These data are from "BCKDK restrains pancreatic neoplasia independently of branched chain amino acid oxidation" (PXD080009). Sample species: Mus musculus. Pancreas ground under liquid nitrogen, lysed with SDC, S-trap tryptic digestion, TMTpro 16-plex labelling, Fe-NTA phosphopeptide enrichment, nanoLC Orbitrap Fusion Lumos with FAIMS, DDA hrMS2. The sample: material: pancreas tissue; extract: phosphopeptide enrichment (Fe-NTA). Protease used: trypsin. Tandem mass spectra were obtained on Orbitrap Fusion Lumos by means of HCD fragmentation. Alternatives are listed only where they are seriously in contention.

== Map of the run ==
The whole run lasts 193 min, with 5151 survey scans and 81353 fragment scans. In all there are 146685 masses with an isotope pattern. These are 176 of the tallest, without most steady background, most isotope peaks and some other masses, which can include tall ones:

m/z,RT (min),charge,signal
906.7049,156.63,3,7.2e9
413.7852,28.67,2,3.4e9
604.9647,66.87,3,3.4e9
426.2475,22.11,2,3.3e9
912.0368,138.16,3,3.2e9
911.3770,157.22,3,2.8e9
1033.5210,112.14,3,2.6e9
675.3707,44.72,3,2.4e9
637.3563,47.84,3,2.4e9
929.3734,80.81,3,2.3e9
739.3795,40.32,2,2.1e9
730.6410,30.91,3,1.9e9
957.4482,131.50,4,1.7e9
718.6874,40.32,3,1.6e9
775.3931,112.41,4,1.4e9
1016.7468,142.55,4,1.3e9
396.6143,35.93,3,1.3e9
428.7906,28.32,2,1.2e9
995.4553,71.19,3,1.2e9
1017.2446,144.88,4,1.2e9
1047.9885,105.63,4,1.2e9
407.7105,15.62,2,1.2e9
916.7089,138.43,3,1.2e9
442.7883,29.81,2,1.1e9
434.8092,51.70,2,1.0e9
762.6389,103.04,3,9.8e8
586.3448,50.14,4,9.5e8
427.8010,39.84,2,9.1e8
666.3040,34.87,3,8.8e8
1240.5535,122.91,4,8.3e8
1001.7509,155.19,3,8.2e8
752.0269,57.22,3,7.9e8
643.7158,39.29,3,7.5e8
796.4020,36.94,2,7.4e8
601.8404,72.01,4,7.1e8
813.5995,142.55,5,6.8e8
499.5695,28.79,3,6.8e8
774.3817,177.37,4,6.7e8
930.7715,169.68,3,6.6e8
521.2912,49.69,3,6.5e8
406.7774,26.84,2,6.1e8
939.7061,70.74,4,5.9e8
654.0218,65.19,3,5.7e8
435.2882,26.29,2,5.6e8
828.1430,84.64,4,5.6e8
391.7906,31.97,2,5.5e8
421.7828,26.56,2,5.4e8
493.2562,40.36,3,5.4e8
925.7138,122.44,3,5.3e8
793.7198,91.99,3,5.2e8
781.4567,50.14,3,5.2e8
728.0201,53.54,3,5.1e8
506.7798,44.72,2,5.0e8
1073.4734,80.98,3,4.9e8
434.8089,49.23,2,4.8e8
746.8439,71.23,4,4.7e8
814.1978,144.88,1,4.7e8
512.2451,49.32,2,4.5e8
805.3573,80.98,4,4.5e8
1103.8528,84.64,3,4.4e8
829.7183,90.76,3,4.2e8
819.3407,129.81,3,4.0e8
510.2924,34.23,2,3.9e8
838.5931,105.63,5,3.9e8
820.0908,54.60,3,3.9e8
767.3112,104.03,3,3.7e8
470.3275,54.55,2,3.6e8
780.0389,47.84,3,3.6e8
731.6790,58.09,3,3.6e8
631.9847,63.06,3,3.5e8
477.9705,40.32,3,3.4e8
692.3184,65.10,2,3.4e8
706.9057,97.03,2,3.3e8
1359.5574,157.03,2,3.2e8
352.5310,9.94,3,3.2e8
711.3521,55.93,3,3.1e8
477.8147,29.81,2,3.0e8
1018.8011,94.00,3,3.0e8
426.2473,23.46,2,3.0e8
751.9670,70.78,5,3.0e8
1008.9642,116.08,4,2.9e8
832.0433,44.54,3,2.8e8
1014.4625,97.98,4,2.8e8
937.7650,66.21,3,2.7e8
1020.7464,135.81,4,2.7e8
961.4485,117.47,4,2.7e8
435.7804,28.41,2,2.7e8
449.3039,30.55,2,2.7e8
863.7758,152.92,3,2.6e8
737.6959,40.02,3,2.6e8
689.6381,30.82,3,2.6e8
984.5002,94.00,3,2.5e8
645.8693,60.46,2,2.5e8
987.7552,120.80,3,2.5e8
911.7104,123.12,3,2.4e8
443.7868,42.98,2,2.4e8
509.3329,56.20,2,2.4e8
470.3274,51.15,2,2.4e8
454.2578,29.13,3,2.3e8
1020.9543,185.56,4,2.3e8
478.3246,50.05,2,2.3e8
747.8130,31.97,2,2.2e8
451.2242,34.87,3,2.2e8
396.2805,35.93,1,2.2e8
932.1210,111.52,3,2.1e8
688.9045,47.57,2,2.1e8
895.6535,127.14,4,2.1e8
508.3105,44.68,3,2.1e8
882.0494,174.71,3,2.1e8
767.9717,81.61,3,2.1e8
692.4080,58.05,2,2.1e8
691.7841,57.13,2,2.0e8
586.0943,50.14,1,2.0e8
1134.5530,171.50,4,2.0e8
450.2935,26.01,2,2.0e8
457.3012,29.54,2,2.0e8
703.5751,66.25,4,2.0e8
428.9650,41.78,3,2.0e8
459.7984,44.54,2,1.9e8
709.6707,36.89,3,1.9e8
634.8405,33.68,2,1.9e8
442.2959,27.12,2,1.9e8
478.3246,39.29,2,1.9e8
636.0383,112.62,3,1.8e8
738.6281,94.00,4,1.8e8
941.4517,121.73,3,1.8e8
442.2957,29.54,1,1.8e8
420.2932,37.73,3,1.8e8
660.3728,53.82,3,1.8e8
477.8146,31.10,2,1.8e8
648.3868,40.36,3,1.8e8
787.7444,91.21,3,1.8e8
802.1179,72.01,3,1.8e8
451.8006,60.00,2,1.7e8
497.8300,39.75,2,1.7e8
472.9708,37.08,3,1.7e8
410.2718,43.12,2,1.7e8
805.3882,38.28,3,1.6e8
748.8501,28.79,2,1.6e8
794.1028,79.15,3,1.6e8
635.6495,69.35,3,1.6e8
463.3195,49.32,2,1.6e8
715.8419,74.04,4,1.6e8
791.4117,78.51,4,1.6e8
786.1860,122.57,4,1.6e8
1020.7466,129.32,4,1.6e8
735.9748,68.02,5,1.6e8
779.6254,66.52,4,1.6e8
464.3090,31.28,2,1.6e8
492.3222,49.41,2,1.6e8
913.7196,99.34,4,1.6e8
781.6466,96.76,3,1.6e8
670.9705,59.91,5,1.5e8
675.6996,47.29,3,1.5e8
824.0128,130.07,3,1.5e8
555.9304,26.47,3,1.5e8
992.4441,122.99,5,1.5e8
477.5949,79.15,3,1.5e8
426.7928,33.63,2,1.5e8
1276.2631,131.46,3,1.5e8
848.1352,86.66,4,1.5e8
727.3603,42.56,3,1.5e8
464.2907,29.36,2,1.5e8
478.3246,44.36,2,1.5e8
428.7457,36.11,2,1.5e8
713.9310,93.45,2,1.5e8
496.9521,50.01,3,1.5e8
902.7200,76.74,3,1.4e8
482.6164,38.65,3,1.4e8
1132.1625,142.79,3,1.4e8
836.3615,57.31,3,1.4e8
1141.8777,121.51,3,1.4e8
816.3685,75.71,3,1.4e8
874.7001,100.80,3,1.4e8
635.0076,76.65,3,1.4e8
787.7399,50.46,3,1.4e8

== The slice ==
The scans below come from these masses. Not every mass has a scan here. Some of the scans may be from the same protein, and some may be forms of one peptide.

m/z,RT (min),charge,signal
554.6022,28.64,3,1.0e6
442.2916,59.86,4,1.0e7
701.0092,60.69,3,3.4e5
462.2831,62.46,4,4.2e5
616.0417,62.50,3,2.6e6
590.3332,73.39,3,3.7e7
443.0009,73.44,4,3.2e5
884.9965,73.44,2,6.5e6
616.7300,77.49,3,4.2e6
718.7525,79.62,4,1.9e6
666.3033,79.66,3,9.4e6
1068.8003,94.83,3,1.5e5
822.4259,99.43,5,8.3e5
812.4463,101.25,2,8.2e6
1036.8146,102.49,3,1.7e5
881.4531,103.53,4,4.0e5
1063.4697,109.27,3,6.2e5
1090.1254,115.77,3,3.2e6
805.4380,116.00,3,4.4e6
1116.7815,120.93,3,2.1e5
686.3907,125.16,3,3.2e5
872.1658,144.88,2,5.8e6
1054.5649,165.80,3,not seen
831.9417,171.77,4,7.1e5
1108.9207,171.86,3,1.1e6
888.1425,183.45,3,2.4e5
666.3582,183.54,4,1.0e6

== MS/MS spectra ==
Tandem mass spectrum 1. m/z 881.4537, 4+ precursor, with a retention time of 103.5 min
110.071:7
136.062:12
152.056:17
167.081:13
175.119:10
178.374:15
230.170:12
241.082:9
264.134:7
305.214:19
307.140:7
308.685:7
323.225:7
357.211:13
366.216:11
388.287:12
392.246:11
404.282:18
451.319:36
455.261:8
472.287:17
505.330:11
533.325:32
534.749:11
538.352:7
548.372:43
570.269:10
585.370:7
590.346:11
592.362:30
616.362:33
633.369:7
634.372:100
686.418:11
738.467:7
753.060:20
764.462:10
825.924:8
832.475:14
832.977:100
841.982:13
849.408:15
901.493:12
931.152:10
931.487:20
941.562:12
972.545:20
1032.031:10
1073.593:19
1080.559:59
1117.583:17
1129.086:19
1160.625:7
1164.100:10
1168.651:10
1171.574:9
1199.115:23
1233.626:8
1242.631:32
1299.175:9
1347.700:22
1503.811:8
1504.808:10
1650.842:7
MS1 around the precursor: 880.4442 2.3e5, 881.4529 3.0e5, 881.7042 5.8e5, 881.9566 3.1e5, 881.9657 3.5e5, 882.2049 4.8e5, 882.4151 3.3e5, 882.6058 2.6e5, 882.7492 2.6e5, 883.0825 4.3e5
Peaks accounted for:
mz,ion
175.119,y1 +R
472.287,y4 +PSL
585.370,y5 +L
686.418,y6 +T
972.545,y9 +SAQ
1650.842,y17
825.924,y17++
1032.031,y20++ +QQR
1080.559,y21++ +P
1129.086,y22++ +P
753.060,y22+++
404.282,b1 +(tmtpro)-V
533.325,b2 +E
634.372,b3 +T
941.562,b6 +PPL
455.261,y4-NH3
1199.115,y24-H3PO4++
1242.631,y25-H3PO4++
1299.175,y26-H3PO4++
1347.700,y27-H3PO4++
616.362,b3-H2O
1168.651,b9-H3PO4
505.330,a2
305.214,whole tag
Likeliest peptide: (tmtpro)-VETPPLSAS(ph)PPQQRPPGPGTGDSAQTLPSLR (0.90) or (tmtpro)-VETPPLS(ph)ASPPQQRPPGPGTGDSAQTLPSLR (0.05)
The doubt is over which residue is modified.
Protein: TSC22 domain family protein 4 (Tsc22d4, Q9EQN3)

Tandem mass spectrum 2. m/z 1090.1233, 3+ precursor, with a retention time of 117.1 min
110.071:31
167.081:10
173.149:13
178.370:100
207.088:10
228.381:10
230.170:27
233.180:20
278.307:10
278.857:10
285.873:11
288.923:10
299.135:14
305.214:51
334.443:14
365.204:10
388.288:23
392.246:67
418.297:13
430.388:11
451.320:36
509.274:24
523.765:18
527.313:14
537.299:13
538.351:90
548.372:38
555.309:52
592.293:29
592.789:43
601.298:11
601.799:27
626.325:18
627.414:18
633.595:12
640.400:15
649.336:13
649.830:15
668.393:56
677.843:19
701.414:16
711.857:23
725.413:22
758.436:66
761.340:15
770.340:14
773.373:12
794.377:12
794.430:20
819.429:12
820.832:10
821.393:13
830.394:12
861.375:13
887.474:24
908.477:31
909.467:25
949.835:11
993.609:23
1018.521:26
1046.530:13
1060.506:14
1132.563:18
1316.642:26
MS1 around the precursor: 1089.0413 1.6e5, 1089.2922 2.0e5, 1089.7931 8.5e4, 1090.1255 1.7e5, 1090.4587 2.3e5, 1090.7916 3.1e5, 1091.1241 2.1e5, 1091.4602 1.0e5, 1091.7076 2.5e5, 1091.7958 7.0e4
Peaks accounted for:
mz,ion
451.320,y1 +K(tmtpro)
538.351,y2 +S
701.414,y3 +Y
758.436,y4 +G
887.474,y5 +E
1018.521,y6 +M
1132.563,y7 +N
1316.642,y9 +PS
392.246,b1 +(tmtpro)-S
555.309,b2 +Y
668.393,b3 +I
725.413,b4 +G
601.298,y8-H2O++
537.299,b2-H2O
794.430,b5-H3PO4
908.477,b6-H3PO4
527.313,a2
640.400,a3
299.135,PSN internal
110.071,immonium H
305.214,whole tag
Likeliest peptide: (tmtpro)-SYIGS(ph)NHS(ph)SLGSMS(ph)PSNMEGYSK(tmtpro) (0.20) or (tmtpro)-SYIGSNHS(ph)S(ph)LGSMS(ph)PSNMEGYSK(tmtpro) (0.15) or (tmtpro)-SYIGS(ph)NHSS(ph)LGSMS(ph)PSNMEGYSK(tmtpro) (0.10) or (tmtpro)-SYIGSNHS(ph)SLGS(ph)MS(ph)PSNMEGYSK(tmtpro) (0.10)
The doubt is over which residue is modified.
Protein: Coxsackievirus and adenovirus receptor homolog (Cxadr, P97792), if the peptide is right

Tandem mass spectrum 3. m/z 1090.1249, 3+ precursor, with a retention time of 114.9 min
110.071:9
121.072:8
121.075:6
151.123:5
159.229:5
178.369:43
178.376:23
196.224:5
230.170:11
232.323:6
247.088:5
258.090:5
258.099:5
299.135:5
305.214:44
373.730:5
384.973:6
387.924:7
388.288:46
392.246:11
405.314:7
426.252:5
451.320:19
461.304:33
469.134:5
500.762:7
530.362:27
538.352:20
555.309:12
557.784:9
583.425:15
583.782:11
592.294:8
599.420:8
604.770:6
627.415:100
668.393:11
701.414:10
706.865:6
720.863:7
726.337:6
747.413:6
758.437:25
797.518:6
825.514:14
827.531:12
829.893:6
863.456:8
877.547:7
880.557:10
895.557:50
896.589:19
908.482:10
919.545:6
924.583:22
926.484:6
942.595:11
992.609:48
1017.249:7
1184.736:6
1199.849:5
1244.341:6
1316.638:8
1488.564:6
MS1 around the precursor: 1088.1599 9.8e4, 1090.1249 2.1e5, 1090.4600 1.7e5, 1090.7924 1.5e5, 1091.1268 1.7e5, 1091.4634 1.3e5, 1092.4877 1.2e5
Peaks accounted for:
mz,ion
451.320,y1 +K(tmtpro)
538.352,y2 +S
701.414,y3 +Y
758.437,y4 +G
1316.638,y9
392.246,b1 +(tmtpro)-S
555.309,b2 +Y
668.393,b3 +I
926.484,b6 +GSN
500.762,y6-H2O++
557.784,y7-H2O++
908.482,b6-H2O
110.071,immonium H
305.214,whole tag
Likeliest peptide: (tmtpro)-SYIGSNHS(ph)S(ph)LGSMS(ph)PSNMEGYSK(tmtpro) (0.30) or (tmtpro)-SYIGSNHS(ph)SLGS(ph)MS(ph)PSNMEGYSK(tmtpro) (0.20) or (tmtpro)-SYIGSNHSS(ph)LGS(ph)MS(ph)PSNMEGYSK(tmtpro) (0.10) or (tmtpro)-SYIGSNHS(ph)S(ph)LGS(ph)MSPSNMEGYSK(tmtpro) (0.05)
The doubt is over which residue is modified.
Protein: Coxsackievirus and adenovirus receptor homolog (Cxadr, P97792), if the peptide is right

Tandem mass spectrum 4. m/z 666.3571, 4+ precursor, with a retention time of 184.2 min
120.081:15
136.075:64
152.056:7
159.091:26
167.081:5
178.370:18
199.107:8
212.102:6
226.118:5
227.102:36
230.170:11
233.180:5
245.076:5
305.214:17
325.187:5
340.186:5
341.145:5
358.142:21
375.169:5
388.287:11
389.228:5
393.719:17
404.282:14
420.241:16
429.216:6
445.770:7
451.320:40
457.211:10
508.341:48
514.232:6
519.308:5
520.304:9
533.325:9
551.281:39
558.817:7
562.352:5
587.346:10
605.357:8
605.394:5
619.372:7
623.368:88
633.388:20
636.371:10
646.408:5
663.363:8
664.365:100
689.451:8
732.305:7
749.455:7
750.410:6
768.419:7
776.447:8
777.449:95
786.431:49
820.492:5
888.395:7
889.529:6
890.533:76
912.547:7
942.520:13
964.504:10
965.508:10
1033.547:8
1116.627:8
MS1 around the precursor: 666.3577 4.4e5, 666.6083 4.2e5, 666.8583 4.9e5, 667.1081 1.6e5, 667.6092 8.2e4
Peaks accounted for:
mz,ion
451.320,y1 +K(tmtpro)
508.341,y2 +G
623.368,y3 +N(deam)
786.431,y4 +Y
393.719,y4++
942.520,y6 +GV
420.241,b1 +(tmtpro)-D
551.281,b2 +M
664.365,b3 +I
777.449,b4 +I
890.533,b5 +L
1116.627,b7 +PE
605.357,y3-H2O
768.419,y4-H2O
636.371,a3
749.455,a4
199.107,PE-CO internal
227.102,PE internal
340.186,LPE internal
358.142,PEM internal
375.169,MVGS internal
457.211,PEMV internal
514.232,PEMVG internal
136.075,immonium Y
305.214,whole tag
Likeliest peptide: (tmtpro)-DMIILPEMVGSMVGVYN(deam)GK(tmtpro) (0.99)
Protein: Small ribosomal subunit protein uS19 (Rps15, P62843)

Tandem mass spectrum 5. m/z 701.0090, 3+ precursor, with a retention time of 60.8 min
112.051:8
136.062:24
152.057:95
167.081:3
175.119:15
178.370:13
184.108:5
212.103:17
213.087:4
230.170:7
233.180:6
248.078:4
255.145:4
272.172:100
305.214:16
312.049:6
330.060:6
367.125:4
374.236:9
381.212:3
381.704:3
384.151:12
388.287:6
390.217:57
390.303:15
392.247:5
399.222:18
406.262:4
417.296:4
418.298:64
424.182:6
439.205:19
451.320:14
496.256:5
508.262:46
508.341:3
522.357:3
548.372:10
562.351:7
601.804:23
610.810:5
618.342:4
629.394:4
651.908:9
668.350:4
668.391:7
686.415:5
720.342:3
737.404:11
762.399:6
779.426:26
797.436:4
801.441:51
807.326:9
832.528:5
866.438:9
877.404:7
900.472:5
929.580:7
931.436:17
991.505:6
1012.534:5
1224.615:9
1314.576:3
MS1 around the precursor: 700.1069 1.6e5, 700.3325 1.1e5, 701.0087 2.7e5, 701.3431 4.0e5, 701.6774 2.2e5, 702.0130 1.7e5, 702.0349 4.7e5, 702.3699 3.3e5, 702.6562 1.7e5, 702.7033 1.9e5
Peaks accounted for:
mz,ion
175.119,y1 +R
272.172,y2 +P
877.404,y8
439.205,y8++
418.298,b1 +(tmtpro)-L
629.394,b3 +PN
686.415,b4 +G
801.441,b5 +D
1012.534,b7 +PN
1224.615,b9 +PD
255.145,y2-NH3
779.426,y8-H3PO4
390.217,y8-H3PO4++
991.505,y10-H3PO4
496.256,y10-H3PO4++
601.804,y12-H3PO4++
866.438,b15-H3PO4++
390.303,a1
668.350,precursor-H3PO4+++
184.108,PN-CO internal
212.103,PN internal
213.087,DP internal
384.151,PNGD internal
424.182,DPNP internal
305.214,whole tag
Likeliest peptide: (tmtpro)-LPNGDPNPDPGGRGT(ph)PR (0.99)
Protein: TSC22 domain family protein 4 (Tsc22d4, Q9EQN3)

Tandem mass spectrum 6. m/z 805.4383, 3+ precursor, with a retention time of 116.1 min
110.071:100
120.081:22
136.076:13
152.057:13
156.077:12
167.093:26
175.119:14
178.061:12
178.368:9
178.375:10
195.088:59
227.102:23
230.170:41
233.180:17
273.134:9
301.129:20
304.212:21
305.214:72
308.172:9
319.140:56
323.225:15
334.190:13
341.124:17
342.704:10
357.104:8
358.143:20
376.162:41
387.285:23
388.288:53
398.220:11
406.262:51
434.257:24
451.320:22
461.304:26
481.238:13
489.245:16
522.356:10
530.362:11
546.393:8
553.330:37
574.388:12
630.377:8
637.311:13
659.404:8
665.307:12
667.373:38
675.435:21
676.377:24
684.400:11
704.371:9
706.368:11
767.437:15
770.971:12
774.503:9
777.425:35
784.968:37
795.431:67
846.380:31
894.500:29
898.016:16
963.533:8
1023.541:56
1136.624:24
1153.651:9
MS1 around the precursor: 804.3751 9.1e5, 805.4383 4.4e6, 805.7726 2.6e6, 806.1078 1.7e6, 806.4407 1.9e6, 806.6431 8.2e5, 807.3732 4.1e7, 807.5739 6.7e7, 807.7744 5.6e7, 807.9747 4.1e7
Peaks accounted for:
mz,ion
319.140,y2 +HY
376.162,y3 +G
489.245,y4 +I
846.380,y7 +PEM
406.262,b1 +(tmtpro)-T
553.330,b2 +F
667.373,b3 +N
795.431,b4 +Q
894.500,b5 +V
1023.541,b6 +E
1136.624,b7 +I
784.968,b8++ +K(tmtpro)
898.016,b10++ +PE
963.533,b11++ +M
301.129,y2-H2O
777.425,b4-H2O
767.437,a4
167.093,GH-CO internal
195.088,GH internal
227.102,PE internal
308.172,IGH internal
358.143,PEM internal
530.362,K(tmtpro)P internal
546.393,IK(tmtpro) internal
659.404,K(tmtpro)PE internal
665.307,PEMIGH internal
675.435,EIK(tmtpro) internal
774.503,VEIK(tmtpro) internal
110.071,immonium H
120.081,immonium F
136.076,immonium Y
305.214,whole tag
Likeliest peptide: (tmtpro)-TFNQVEIK(tmtpro)PEMIGHY (0.99)
Protein: Small ribosomal subunit protein uS19 (Rps15, P62843)

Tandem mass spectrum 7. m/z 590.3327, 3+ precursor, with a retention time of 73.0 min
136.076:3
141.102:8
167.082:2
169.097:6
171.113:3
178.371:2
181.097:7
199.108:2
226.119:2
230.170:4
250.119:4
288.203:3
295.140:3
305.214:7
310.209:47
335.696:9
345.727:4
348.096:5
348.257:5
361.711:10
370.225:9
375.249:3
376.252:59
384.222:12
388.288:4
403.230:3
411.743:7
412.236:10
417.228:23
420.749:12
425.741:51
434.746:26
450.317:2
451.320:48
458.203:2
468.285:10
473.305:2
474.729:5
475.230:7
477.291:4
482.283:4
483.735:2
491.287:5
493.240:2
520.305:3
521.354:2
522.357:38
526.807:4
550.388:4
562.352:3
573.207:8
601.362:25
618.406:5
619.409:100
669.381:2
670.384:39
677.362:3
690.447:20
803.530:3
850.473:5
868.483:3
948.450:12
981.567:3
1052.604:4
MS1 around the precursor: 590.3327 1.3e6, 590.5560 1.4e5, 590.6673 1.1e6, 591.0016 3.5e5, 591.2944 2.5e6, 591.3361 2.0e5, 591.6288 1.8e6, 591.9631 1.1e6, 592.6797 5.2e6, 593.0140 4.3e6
Peaks accounted for:
mz,ion
451.320,y1 +K(tmtpro)
522.357,y2 +A
619.409,y3 +P
310.209,y3++
690.447,y4 +A
345.727,y4++
803.530,y5 +L
376.252,b1 +(tmtpro)-A
473.305,b2 +P
601.362,b3 +Q
670.384,b4-H3PO4
868.483,b6-H3PO4
948.450,b6-H2O
981.567,b7-H3PO4
1052.604,b8-H3PO4
348.257,a1
141.102,AP-CO internal
169.097,AP internal
171.113,PT-CO internal
181.097,PT-H2O internal
199.108,PT internal
226.119,PQ internal
305.214,whole tag
Likeliest peptide: (tmtpro)-APQS(ph)PTLAPAK(tmtpro) (0.99)
Protein: Coxsackievirus and adenovirus receptor homolog (Cxadr, P97792)

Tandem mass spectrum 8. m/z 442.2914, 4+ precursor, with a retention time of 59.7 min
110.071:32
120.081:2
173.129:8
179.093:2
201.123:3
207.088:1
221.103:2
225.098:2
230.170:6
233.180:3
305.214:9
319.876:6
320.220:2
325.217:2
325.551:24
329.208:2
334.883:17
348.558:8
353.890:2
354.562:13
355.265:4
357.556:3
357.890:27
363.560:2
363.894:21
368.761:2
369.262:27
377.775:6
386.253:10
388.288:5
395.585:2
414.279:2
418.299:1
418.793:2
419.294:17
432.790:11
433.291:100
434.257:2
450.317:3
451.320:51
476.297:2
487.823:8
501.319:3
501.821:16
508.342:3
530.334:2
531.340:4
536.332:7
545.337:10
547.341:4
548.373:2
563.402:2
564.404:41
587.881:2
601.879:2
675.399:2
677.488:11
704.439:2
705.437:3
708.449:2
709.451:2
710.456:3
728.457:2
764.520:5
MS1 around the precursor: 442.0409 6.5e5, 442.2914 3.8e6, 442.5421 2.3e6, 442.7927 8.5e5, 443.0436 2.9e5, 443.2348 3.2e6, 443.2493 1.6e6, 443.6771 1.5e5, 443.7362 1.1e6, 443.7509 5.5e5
Peaks accounted for:
mz,ion
451.320,y1 +K(tmtpro)
564.404,y2 +L
677.488,y3 +L
764.520,y4 +S
369.262,b1++ +(tmtpro)-K(tmtpro)
433.291,b2++ +Q
501.821,b3++ +H
334.883,b3+++
545.337,b4++ +S
363.894,b4+++
601.879,b5++ +L
536.332,b4-H2O++
173.129,SL-CO internal
201.123,SL internal
207.088,HS-H2O internal
225.098,HS internal
110.071,immonium H
305.214,whole tag
Likeliest peptide: (tmtpro)-K(tmtpro)QHSLLK(tmtpro) (0.99)
Protein: Small ribosomal subunit protein uS19 (Rps15, P62843)

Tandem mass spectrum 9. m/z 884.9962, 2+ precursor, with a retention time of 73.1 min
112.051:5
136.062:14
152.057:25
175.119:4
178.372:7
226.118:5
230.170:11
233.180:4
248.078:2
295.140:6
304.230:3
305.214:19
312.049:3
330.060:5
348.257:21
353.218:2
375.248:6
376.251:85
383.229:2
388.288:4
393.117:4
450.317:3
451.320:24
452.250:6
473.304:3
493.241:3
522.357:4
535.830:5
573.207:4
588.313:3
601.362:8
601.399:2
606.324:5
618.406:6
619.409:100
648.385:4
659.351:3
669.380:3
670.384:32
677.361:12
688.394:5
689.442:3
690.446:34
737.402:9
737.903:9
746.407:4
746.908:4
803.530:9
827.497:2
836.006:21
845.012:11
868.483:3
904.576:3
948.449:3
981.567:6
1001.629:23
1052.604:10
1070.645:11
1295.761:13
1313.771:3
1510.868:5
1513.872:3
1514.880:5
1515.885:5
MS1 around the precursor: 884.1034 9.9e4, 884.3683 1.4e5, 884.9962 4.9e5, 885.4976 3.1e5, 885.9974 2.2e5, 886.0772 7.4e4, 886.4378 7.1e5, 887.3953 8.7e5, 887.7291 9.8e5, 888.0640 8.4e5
Same neutral mass as scan 7, at another charge and at about the same time. Recurring here: scan 7's b1, b2, b3, y1, y2, y3, y4 and y5.
Peaks accounted for:
mz,ion
451.320,y1 +K(tmtpro)
522.357,y2 +A
619.409,y3 +P
690.446,y4 +A
803.530,y5 +L
904.576,y6 +T
1001.629,y7 +P
376.251,b1 +(tmtpro)-A
473.304,b2 +P
601.362,b3 +Q
601.399,y3-H2O
1070.645,y8-H3PO4
535.830,y8-H3PO4++
1295.761,y10-H3PO4
648.385,y10-H3PO4++
670.384,b4-H3PO4
868.483,b6-H3PO4
948.449,b6-H2O
981.567,b7-H3PO4
1052.604,b8-H3PO4
348.257,a1
836.006,precursor-H3PO4++
226.118,PQ internal
353.218,LAPA internal
383.229,PTLA internal
393.117,PQS(ph) internal
305.214,whole tag
Likeliest peptide: (tmtpro)-APQS(ph)PTLAPAK(tmtpro) (0.99)
Protein: Coxsackievirus and adenovirus receptor homolog (Cxadr, P97792)

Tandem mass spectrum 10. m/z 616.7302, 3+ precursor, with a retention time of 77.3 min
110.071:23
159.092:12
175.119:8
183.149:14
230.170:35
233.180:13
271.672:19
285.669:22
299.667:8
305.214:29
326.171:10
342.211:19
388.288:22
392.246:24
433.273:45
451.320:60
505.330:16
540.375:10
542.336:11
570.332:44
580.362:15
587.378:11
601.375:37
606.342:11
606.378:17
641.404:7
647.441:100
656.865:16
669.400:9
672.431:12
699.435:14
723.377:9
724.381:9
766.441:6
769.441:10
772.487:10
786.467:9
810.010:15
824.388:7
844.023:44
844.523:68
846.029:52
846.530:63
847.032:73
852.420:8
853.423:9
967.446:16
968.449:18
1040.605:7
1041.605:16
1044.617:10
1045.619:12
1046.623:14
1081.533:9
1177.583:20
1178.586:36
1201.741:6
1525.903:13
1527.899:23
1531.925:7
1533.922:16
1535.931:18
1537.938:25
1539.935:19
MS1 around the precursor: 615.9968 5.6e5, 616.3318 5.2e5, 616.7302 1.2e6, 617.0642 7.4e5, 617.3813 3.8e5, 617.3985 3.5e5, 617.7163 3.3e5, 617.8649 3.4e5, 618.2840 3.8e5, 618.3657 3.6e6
Peaks accounted for:
mz,ion
451.320,y1 +K(tmtpro)
647.441,y3 +PV
540.375,y4++ +K(tmtpro)
672.431,y6++ +TY
392.246,b1 +(tmtpro)-S
505.330,b2 +I
606.378,b3 +T
769.441,b4 +Y
1201.741,b5 +K(tmtpro)
601.375,b5++
699.435,b7++ +PV
305.214,whole tag
Likeliest peptide: (tmtpro)-SITYK(tmtpro)PVK(tmtpro) (0.99)
Protein: Small ribosomal subunit protein uS19 (Rps15, P62843)

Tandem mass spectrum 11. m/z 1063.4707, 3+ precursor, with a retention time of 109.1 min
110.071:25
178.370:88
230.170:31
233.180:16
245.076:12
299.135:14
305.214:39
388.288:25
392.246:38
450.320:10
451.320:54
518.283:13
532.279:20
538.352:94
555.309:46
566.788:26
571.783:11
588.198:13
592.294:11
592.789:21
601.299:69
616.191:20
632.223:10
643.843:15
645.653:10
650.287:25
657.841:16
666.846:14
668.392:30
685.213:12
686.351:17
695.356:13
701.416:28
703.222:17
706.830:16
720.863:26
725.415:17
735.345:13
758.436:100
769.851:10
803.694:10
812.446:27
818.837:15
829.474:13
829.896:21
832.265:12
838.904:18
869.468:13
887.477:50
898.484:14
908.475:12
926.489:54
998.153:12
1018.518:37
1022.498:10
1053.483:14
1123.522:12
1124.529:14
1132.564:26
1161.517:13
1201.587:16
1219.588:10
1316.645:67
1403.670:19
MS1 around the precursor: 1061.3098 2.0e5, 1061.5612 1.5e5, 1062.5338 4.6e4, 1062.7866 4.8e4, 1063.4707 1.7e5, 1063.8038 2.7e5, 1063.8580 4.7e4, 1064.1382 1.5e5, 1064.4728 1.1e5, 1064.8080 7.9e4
Peaks accounted for:
mz,ion
451.320,y1 +K(tmtpro)
538.352,y2 +S
701.416,y3 +Y
758.436,y4 +G
887.477,y5 +E
1018.518,y6 +M
1132.564,y7 +N
566.788,y7++
1219.588,y8 +S
1316.645,y9 +P
1403.670,y10 +S
392.246,b1 +(tmtpro)-S
555.309,b2 +Y
668.392,b3 +I
725.415,b4 +G
812.446,b5 +S
926.489,b6 +N
532.279,b7++ +H
869.468,y5-H2O
1201.587,y8-H2O
601.299,y8-H2O++
908.475,b6-H2O
650.287,b9-H3PO4++
706.830,b10-H3PO4++
735.345,b11-H3PO4++
818.837,b12-H2O++
299.135,PSN internal
110.071,immonium H
305.214,whole tag
Likeliest peptide: (tmtpro)-SYIGSNHS(ph)S(ph)LGSMSPSNMEGYSK(tmtpro) (0.75) or (tmtpro)-SYIGSNHS(ph)SLGSMS(ph)PSNMEGYSK(tmtpro) (0.10) or (tmtpro)-SYIGSNHSS(ph)LGSMS(ph)PSNMEGYSK(tmtpro) (0.05)
The doubt is over which residue is modified.
Protein: Coxsackievirus and adenovirus receptor homolog (Cxadr, P97792)

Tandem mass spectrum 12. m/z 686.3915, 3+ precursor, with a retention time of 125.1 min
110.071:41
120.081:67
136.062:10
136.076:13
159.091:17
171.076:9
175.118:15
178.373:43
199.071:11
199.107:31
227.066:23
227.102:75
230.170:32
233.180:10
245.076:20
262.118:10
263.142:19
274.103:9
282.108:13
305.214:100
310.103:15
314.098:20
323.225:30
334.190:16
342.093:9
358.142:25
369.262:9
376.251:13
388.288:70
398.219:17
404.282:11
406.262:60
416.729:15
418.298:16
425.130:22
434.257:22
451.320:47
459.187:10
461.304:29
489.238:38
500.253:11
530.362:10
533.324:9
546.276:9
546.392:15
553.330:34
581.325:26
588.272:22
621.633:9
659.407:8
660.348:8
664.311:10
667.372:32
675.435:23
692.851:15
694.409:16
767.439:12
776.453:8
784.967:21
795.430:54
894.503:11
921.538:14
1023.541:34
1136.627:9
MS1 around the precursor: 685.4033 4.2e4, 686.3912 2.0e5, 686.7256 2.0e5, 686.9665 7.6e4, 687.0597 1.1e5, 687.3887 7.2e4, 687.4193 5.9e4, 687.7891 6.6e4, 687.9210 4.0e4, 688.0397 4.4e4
Relative to scan 6, this peptide measures about 357.14 Da lighter. Shared peaks include scan 6's b1, b2, b3, b4, b5, b6, b7 and b8++. Shifted by that mass: that scan's y7 to 489.238 (y4 here).
Peaks accounted for:
mz,ion
263.142,y2 +MI
489.238,y4 +PE
921.538,y5 +K(tmtpro)
406.262,b1 +(tmtpro)-T
553.330,b2 +F
667.372,b3 +N
795.430,b4 +Q
894.503,b5 +V
1023.541,b6 +E
1136.627,b7 +I
784.967,b8++ +K(tmtpro)
776.453,b8-NH3++
767.439,a4
358.142,PEM internal
659.407,K(tmtpro)PE internal
675.435,EIK(tmtpro) internal
120.081,immonium F
305.214,whole tag
Likeliest peptide: (tmtpro)-TFNQVEIK(tmtpro)PEMI (0.99)
Protein: Small ribosomal subunit protein uS19 (Rps15, P62843)

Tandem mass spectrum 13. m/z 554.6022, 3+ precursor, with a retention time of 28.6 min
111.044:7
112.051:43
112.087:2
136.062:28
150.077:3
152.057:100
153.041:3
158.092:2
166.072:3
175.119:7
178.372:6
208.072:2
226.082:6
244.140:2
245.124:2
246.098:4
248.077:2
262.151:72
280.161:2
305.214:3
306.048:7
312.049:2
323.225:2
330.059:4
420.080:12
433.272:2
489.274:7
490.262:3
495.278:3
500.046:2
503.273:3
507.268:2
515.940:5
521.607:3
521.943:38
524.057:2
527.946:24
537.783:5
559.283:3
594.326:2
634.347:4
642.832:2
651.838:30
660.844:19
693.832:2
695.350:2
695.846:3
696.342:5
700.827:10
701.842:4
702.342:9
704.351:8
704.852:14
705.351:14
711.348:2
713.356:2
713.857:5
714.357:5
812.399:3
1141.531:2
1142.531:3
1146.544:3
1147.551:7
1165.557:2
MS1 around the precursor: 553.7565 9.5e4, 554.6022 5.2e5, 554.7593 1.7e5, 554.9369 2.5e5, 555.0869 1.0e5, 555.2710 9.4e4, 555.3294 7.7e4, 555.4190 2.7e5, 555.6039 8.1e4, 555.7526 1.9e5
Peaks accounted for:
mz,ion
175.119,y1 +R
262.151,y2 +S
490.262,y4 +LD
433.272,b2 +(tmtpro)-GA
634.347,b5 +SGG
503.273,b9++
700.827,b12++ +S(ph)LD
158.092,y1-NH3
244.140,y2-H2O
245.124,y2-NH3
559.283,y5-H3PO4
537.783,b10-H3PO4++
594.326,b11-H3PO4++
651.838,b12-H3PO4++
695.350,b13-H3PO4++
521.943,precursor-H3PO4+++
112.087,immonium R-NH3
305.214,whole tag
695.846,b13-H3PO4++ isotope
Likeliest peptide: (tmtpro)-GASGGTGGRS(ph)LDSR (0.98)
Protein: TSC22 domain family protein 4 (Tsc22d4, Q9EQN3)

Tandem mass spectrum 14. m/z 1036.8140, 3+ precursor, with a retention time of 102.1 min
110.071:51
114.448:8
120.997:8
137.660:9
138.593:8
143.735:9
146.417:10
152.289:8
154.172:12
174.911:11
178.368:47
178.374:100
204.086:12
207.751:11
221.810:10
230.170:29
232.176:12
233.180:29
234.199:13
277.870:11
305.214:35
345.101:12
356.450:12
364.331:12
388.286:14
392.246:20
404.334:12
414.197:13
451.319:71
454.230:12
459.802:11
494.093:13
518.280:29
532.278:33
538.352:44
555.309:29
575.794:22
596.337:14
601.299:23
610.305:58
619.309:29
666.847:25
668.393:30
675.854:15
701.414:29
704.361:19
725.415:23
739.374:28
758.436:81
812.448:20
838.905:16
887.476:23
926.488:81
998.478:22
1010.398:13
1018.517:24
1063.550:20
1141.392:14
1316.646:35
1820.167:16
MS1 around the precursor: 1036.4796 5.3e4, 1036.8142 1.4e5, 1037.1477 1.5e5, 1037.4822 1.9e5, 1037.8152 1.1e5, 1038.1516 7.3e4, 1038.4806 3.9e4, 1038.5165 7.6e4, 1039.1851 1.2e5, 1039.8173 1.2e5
Peaks accounted for:
mz,ion
451.319,y1 +K(tmtpro)
538.352,y2 +S
701.414,y3 +Y
758.436,y4 +G
887.476,y5 +E
1018.517,y6 +M
610.305,y8++ +SN
1316.646,y9 +P
392.246,b1 +(tmtpro)-S
555.309,b2 +Y
668.393,b3 +I
725.415,b4 +G
812.448,b5 +S
926.488,b6 +N
1063.550,b7 +H
532.278,b7++
575.794,b8++ +S
619.309,b9++ +S
675.854,b10++ +L
704.361,b11++ +G
601.299,y8-H2O++
666.847,b10-H2O++
110.071,immonium H
305.214,whole tag
Likeliest peptide: (tmtpro)-SYIGSNHSSLGSMS(ph)PSNMEGYSK(tmtpro) (0.85) or (tmtpro)-SYIGSNHSSLGS(ph)MSPSNMEGYSK(tmtpro) (0.10)
The doubt is over which residue is modified.
Protein: Coxsackievirus and adenovirus receptor homolog (Cxadr, P97792)

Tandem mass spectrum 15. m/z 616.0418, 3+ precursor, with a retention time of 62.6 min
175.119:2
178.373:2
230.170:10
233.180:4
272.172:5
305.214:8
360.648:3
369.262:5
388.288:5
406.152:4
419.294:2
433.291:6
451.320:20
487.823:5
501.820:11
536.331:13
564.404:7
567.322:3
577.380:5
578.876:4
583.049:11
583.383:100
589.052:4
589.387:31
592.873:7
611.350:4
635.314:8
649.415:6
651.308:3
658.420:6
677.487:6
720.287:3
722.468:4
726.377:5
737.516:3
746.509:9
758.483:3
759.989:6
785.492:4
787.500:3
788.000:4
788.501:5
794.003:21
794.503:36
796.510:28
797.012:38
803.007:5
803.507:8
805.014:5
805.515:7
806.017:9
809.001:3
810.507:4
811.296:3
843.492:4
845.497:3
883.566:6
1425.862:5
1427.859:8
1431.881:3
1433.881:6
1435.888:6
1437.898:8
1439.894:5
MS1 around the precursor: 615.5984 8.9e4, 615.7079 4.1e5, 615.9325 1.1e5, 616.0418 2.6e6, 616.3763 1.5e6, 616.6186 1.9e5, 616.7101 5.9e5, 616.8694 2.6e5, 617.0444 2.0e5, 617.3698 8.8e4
Against scan 8, this peptide measures about 79.97 Da heavier. Recurring here: that scan's b1++, b2++, b3++, y1, y2 and y3.
Peaks accounted for:
mz,ion
451.320,y1 +K(tmtpro)
564.404,y2 +L
677.487,y3 +L
737.516,b1 +(tmtpro)-K(tmtpro)
369.262,b1++
433.291,b2++ +Q
501.820,b3++ +H
746.509,y4-H3PO4
883.566,y5-H3PO4
536.331,b4-H3PO4++
592.873,b5-H3PO4++
649.415,b6-H3PO4++
583.383,precursor-H3PO4+++
305.214,whole tag
Likeliest peptide: (tmtpro)-K(tmtpro)QHS(ph)LLK(tmtpro) (0.99)
Protein: Small ribosomal subunit protein uS19 (Rps15, P62843)

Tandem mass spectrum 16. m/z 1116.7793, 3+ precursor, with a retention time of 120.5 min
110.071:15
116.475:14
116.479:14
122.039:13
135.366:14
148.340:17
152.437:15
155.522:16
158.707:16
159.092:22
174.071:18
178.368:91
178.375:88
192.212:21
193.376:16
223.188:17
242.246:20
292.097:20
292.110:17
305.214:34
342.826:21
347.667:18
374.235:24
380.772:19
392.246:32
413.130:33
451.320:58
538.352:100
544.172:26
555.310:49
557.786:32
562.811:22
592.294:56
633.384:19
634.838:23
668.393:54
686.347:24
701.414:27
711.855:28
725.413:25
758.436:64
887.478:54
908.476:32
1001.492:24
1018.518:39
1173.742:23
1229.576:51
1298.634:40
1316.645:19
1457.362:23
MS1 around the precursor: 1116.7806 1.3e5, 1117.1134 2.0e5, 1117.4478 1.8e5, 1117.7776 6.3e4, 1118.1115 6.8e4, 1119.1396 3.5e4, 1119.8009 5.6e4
Peaks accounted for:
mz,ion
451.320,y1 +K(tmtpro)
538.352,y2 +S
701.414,y3 +Y
758.436,y4 +G
887.478,y5 +E
1018.518,y6 +M
1316.645,y9 +PSN
392.246,b1 +(tmtpro)-S
555.310,b2 +Y
668.393,b3 +I
725.413,b4 +G
1001.492,y6-NH3
1298.634,y9-H2O
908.476,b6-H3PO4
110.071,immonium H
305.214,whole tag
Likeliest peptide: (tmtpro)-SYIGS(ph)NHS(ph)S(ph)LGSMS(ph)PSNMEGYSK(tmtpro) (0.30) or (tmtpro)-SYIGS(ph)NHS(ph)SLGS(ph)MS(ph)PSNMEGYSK(tmtpro) (0.25) or (tmtpro)-SYIGS(ph)NHSS(ph)LGS(ph)MS(ph)PSNMEGYSK(tmtpro) (0.15) or (tmtpro)-SYIGSNHS(ph)S(ph)LGS(ph)MS(ph)PSNMEGYSK(tmtpro) (0.05)
The doubt is over which residue is modified.
Protein: Coxsackievirus and adenovirus receptor homolog (Cxadr, P97792)

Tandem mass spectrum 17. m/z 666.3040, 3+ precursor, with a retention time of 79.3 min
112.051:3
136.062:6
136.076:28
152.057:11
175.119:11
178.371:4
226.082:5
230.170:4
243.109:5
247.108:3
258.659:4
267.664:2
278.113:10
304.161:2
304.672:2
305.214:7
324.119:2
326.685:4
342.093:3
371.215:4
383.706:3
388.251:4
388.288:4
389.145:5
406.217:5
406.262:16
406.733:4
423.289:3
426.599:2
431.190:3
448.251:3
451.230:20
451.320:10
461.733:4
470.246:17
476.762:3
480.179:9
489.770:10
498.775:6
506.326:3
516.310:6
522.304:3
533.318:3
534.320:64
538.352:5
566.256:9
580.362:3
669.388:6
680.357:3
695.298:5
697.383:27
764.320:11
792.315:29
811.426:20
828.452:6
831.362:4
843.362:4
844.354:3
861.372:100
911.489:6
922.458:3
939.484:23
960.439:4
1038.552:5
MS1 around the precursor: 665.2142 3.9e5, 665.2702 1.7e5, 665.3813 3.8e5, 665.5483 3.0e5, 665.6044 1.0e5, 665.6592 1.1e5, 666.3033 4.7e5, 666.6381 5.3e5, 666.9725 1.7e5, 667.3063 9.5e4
Peaks accounted for:
mz,ion
175.119,y1 +R
304.161,y2 +E
451.230,y3 +F
566.256,y4 +D
695.298,y5 +E
480.179,y7++ +PS(ph)
406.262,b1 +(tmtpro)-T
534.320,b2 +Q
697.383,b3 +Y
811.426,b4 +N
939.484,b5 +Q
1038.552,b6 +V
764.320,y6-H3PO4
861.372,y7-H3PO4
431.190,y7-H3PO4++
960.439,y8-H3PO4
516.310,b2-H2O
680.357,b3-NH3
922.458,b5-NH3
506.326,a2
669.388,a3
911.489,a5
243.109,NQ internal
278.113,YN internal
136.076,immonium Y
305.214,whole tag
Likeliest peptide: (tmtpro)-TQYNQVPS(ph)EDFER (0.99)
Protein: Coxsackievirus and adenovirus receptor homolog (Cxadr, P97792)

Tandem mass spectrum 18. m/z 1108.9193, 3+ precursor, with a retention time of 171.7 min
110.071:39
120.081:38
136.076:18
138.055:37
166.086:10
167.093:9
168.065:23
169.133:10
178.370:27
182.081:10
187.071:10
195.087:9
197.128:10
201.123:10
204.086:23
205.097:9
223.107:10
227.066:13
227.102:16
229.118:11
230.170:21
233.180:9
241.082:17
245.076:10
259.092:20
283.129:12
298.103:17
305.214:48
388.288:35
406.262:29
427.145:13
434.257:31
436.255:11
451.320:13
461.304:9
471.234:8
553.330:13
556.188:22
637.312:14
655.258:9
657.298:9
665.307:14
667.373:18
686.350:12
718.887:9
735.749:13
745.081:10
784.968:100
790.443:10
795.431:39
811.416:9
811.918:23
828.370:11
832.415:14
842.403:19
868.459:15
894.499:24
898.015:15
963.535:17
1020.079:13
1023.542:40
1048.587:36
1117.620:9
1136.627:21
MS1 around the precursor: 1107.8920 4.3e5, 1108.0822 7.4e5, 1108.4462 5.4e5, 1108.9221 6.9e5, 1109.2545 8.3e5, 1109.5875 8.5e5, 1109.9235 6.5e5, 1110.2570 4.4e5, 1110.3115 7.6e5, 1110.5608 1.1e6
Against scan 6, the neutral mass is about 910.44 Da heavier. The peaks in common include scan 6's b3, b4, b5, b6, b7, b8++, b10++ and b11++.
Peaks accounted for:
mz,ion
182.081,y1 +Y
283.129,y2 +T
406.262,b1 +(tmtpro)-T
553.330,b2 +F
667.373,b3 +N
795.431,b4 +Q
894.499,b5 +V
1023.542,b6 +E
1136.627,b7 +I
784.968,b8++ +K(tmtpro)
898.015,b10++ +PE
963.535,b11++ +M
1020.079,b12++ +I
1048.587,b13++ +G
167.093,GH-CO internal
187.071,GE internal
195.087,GH internal
201.123,SI internal
227.102,PE internal
229.118,VE internal
471.234,IGHY internal
665.307,PEMIGH internal
790.443,K(tmtpro)PEM internal
110.071,immonium H
120.081,immonium F
136.076,immonium Y
305.214,whole tag
Likeliest peptide: (tmtpro)-TFNQVEIK(tmtpro)PEMIGHYLGEFSITY (0.99)
Protein: Small ribosomal subunit protein uS19 (Rps15, P62843)

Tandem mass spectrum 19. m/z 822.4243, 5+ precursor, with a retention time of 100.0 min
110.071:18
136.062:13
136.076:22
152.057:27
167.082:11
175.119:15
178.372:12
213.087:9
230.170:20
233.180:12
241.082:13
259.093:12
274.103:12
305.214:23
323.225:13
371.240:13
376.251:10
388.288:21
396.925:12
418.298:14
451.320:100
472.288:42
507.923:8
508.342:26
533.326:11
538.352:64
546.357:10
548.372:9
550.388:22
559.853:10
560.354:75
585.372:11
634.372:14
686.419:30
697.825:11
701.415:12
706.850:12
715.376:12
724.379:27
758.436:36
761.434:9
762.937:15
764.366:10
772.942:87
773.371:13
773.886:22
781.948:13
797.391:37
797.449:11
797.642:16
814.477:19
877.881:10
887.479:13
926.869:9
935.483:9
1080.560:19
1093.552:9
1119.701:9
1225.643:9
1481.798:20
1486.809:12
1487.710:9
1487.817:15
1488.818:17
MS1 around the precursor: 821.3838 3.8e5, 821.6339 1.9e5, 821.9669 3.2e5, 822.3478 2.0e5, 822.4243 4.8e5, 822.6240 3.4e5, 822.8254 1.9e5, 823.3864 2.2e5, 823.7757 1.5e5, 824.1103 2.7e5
Peaks accounted for:
mz,ion
175.119,y1 +R
472.288,y4 +PSL
585.372,y5 +L
686.419,y6 +T
814.477,y7 +Q
1080.560,y21++
376.251,b1 +(tmtpro)-A
762.937,b8++
935.483,b20+++
797.449,y7-NH3
1119.701,b5-H3PO4
560.354,b5-H3PO4++
274.103,TGD internal
305.214,whole tag
Likeliest peptide: (tmtpro)-AK(tmtpro)VET(ph)PPLSAS(ph)PPQQRPPGPGTGDSAQTLPSLR selected as M+2 (0.75) or (tmtpro)-AK(tmtpro)VET(ph)PPLS(ph)ASPPQQRPPGPGTGDSAQTLPSLR selected as M+2 (0.05)
The doubt is over which residue is modified.
Protein: TSC22 domain family protein 4 (Tsc22d4, Q9EQN3)

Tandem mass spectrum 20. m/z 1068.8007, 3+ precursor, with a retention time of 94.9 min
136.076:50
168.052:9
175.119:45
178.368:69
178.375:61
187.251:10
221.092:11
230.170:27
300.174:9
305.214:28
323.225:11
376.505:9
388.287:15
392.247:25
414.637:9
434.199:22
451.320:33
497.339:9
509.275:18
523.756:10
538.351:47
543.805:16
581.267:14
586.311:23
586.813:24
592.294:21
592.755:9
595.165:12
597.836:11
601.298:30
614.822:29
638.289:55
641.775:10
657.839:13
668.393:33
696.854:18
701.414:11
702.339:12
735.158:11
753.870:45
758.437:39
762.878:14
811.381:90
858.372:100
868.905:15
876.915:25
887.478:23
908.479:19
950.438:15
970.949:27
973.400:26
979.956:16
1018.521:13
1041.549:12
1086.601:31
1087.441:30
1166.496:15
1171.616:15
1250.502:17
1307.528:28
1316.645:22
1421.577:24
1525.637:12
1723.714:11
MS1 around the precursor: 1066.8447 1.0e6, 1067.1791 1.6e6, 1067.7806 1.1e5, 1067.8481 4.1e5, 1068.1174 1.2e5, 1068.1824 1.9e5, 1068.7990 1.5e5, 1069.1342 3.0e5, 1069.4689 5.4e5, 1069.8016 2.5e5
Peaks accounted for:
mz,ion
451.320,y1 +K(tmtpro)
538.351,y2 +S
701.414,y3 +Y
758.437,y4 +G
887.478,y5 +E
1018.521,y6 +M
1316.645,y9 +PSN
392.247,b1 +(tmtpro)-S
668.393,b3 +YI
601.298,y8-H2O++
908.479,b6-H3PO4
136.076,immonium Y
305.214,whole tag
Likeliest peptide: (tmtpro)-SYIGS(ph)NHSSLGSM(ox)S(ph)PSNMEGYSK(tmtpro) (0.25) or (tmtpro)-SYIGS(ph)NHS(ph)SLGSM(ox)SPSNMEGYSK(tmtpro) (0.20) or (tmtpro)-SYIGS(ph)NHSS(ph)LGSM(ox)SPSNMEGYSK(tmtpro) (0.10) or (tmtpro)-SYIGSNHS(ph)SLGSM(ox)S(ph)PSNMEGYSK(tmtpro) (0.10)
The doubt is over which residue is modified.
Protein: Coxsackievirus and adenovirus receptor homolog (Cxadr, P97792), if the peptide is right

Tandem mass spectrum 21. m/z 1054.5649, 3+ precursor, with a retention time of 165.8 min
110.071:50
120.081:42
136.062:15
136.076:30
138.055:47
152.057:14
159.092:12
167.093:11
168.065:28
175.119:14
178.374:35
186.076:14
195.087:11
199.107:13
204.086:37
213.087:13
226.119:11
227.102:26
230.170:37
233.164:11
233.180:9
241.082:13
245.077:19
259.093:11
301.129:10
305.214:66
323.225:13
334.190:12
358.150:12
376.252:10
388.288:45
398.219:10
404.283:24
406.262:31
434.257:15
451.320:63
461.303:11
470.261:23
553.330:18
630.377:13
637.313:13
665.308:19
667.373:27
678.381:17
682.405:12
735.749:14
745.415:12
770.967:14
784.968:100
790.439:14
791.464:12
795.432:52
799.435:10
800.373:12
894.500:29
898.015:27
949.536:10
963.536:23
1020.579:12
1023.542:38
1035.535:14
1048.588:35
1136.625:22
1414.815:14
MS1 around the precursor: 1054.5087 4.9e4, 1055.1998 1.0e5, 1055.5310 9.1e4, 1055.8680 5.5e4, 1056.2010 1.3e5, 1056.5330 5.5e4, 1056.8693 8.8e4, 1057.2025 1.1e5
Against scan 18, the neutral mass is about 163.06 Da lighter. Recurring here: that scan's b4, b5, b6, b7, b8++, b10++, b11++ and b13++.
Peaks accounted for:
mz,ion
406.262,b1 +(tmtpro)-T
553.330,b2 +F
667.373,b3 +N
795.432,b4 +Q
894.500,b5 +V
1023.542,b6 +E
1136.625,b7 +I
784.968,b8++ +K(tmtpro)
898.015,b10++ +PE
963.536,b11++ +M
1048.588,b13++ +IG
358.150,GHY internal
470.261,QVEI internal
665.308,PEMIGH internal
790.439,K(tmtpro)PEM internal
110.071,immonium H
120.081,immonium F
136.076,immonium Y
305.214,whole tag
Likeliest peptide: (tmtpro)-TFNQVEIK(tmtpro)PEMIGHYLGEFSIT (0.99)
Protein: Small ribosomal subunit protein uS19 (Rps15, P62843)

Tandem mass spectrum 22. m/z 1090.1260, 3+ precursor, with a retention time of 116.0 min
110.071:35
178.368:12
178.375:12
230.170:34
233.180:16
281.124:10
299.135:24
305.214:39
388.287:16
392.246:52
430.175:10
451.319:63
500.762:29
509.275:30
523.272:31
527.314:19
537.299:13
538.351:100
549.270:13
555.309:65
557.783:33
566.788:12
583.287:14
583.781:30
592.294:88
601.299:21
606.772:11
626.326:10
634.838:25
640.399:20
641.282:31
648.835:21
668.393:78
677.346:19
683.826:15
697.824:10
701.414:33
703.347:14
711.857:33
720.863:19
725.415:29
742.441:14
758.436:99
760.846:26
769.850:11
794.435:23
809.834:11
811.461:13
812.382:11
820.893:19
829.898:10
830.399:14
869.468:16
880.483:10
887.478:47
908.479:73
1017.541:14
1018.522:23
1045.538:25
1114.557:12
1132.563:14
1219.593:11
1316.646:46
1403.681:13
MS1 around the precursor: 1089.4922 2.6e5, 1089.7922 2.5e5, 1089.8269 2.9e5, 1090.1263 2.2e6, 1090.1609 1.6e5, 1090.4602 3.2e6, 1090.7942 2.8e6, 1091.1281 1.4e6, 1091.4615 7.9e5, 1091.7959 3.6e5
Peaks accounted for:
mz,ion
451.319,y1 +K(tmtpro)
538.351,y2 +S
701.414,y3 +Y
758.436,y4 +G
887.478,y5 +E
1018.522,y6 +M
1132.563,y7 +N
566.788,y7++
1219.593,y8 +S
1316.646,y9 +P
1403.681,y10 +S
392.246,b1 +(tmtpro)-S
555.309,b2 +Y
668.393,b3 +I
725.415,b4 +G
869.468,y5-H2O
500.762,y6-H2O++
1114.557,y7-H2O
557.783,y7-H2O++
601.299,y8-H2O++
537.299,b2-H2O
794.435,b5-H3PO4
908.479,b6-H3PO4
1045.538,b7-H3PO4
523.272,b7-H3PO4++
606.772,b8-H3PO4++
527.314,a2
640.399,a3
281.124,PSN-H2O internal
299.135,PSN internal
430.175,PSNM internal
110.071,immonium H
305.214,whole tag
Likeliest peptide: (tmtpro)-SYIGS(ph)NHS(ph)S(ph)LGSMSPSNMEGYSK(tmtpro) (0.35) or (tmtpro)-SYIGS(ph)NHS(ph)SLGS(ph)MSPSNMEGYSK(tmtpro) (0.35) or (tmtpro)-SYIGS(ph)NHS(ph)SLGSMS(ph)PSNMEGYSK(tmtpro) (0.25)
The doubt is over which residue is modified.
Protein: Coxsackievirus and adenovirus receptor homolog (Cxadr, P97792)

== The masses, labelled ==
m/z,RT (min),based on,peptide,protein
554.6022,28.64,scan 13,(tmtpro)-GASGGTGGRS(ph)LDSR,Tsc22d4
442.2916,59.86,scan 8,(tmtpro)-K(tmtpro)QHSLLK(tmtpro),Rps15
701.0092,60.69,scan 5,(tmtpro)-LPNGDPNPDPGGRGT(ph)PR,Tsc22d4
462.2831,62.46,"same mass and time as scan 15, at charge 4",(tmtpro)-K(tmtpro)QHS(ph)LLK(tmtpro),Rps15
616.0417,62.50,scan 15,(tmtpro)-K(tmtpro)QHS(ph)LLK(tmtpro),Rps15
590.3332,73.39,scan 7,(tmtpro)-APQS(ph)PTLAPAK(tmtpro),Cxadr
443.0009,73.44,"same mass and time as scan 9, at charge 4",(tmtpro)-APQS(ph)PTLAPAK(tmtpro),Cxadr
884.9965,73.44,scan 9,(tmtpro)-APQS(ph)PTLAPAK(tmtpro),Cxadr
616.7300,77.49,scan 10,(tmtpro)-SITYK(tmtpro)PVK(tmtpro),Rps15
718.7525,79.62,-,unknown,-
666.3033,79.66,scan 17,(tmtpro)-TQYNQVPS(ph)EDFER,Cxadr
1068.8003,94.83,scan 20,(tmtpro)-SYIGS(ph)NHSSLGSM(ox)S(ph)PSNMEGYSK(tmtpro) (only a guess),"Cxadr, if the peptide is right"
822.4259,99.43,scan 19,(tmtpro)-AK(tmtpro)VET(ph)PPLSAS(ph)PPQQRPPGPGTGDSAQTLPSLR selected as M+2 (site uncertain),Tsc22d4
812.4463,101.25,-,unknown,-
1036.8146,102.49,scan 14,(tmtpro)-SYIGSNHSSLGSMS(ph)PSNMEGYSK(tmtpro) (site uncertain),Cxadr
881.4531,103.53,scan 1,(tmtpro)-VETPPLSAS(ph)PPQQRPPGPGTGDSAQTLPSLR (site uncertain),Tsc22d4
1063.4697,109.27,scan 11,(tmtpro)-SYIGSNHS(ph)S(ph)LGSMSPSNMEGYSK(tmtpro) (site uncertain),Cxadr
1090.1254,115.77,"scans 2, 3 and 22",(tmtpro)-SYIGS(ph)NHS(ph)S(ph)LGSMSPSNMEGYSK(tmtpro) (site uncertain),Cxadr
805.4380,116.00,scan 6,(tmtpro)-TFNQVEIK(tmtpro)PEMIGHY,Rps15
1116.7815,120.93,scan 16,(tmtpro)-SYIGS(ph)NHS(ph)S(ph)LGSMS(ph)PSNMEGYSK(tmtpro) (site uncertain),Cxadr
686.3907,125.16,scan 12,(tmtpro)-TFNQVEIK(tmtpro)PEMI,Rps15
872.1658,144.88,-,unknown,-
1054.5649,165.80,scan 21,(tmtpro)-TFNQVEIK(tmtpro)PEMIGHYLGEFSIT,Rps15
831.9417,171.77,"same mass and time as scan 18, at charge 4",(tmtpro)-TFNQVEIK(tmtpro)PEMIGHYLGEFSITY,Rps15
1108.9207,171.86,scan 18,(tmtpro)-TFNQVEIK(tmtpro)PEMIGHYLGEFSITY,Rps15
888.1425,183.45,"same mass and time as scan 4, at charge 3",(tmtpro)-DMIILPEMVGSMVGVYN(deam)GK(tmtpro),Rps15
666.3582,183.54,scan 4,(tmtpro)-DMIILPEMVGSMVGVYN(deam)GK(tmtpro),Rps15

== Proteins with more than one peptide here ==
- Scans 1, 5, 13 and 19: 4 peptides of TSC22 domain family protein 4 (Tsc22d4, Q9EQN3). These scans cover residues 43-59, 114-127 and 179-211 of its 387 residues.
- Scans 4, 6, 8, 10, 12, 15, 18 and 21: 7 peptides of Small ribosomal subunit protein uS19 (Rps15, P62843). These scans cover residues 52-58 and 82-127 of its 145 residues.
- Scans 7, 9, 11, 14, 16, 17 and 22: 3 peptides of Coxsackievirus and adenovirus receptor homolog (Cxadr, P97792). These scans cover residues 293-339 of its 365 residues. Scans 2, 3 and 20 may belong here too.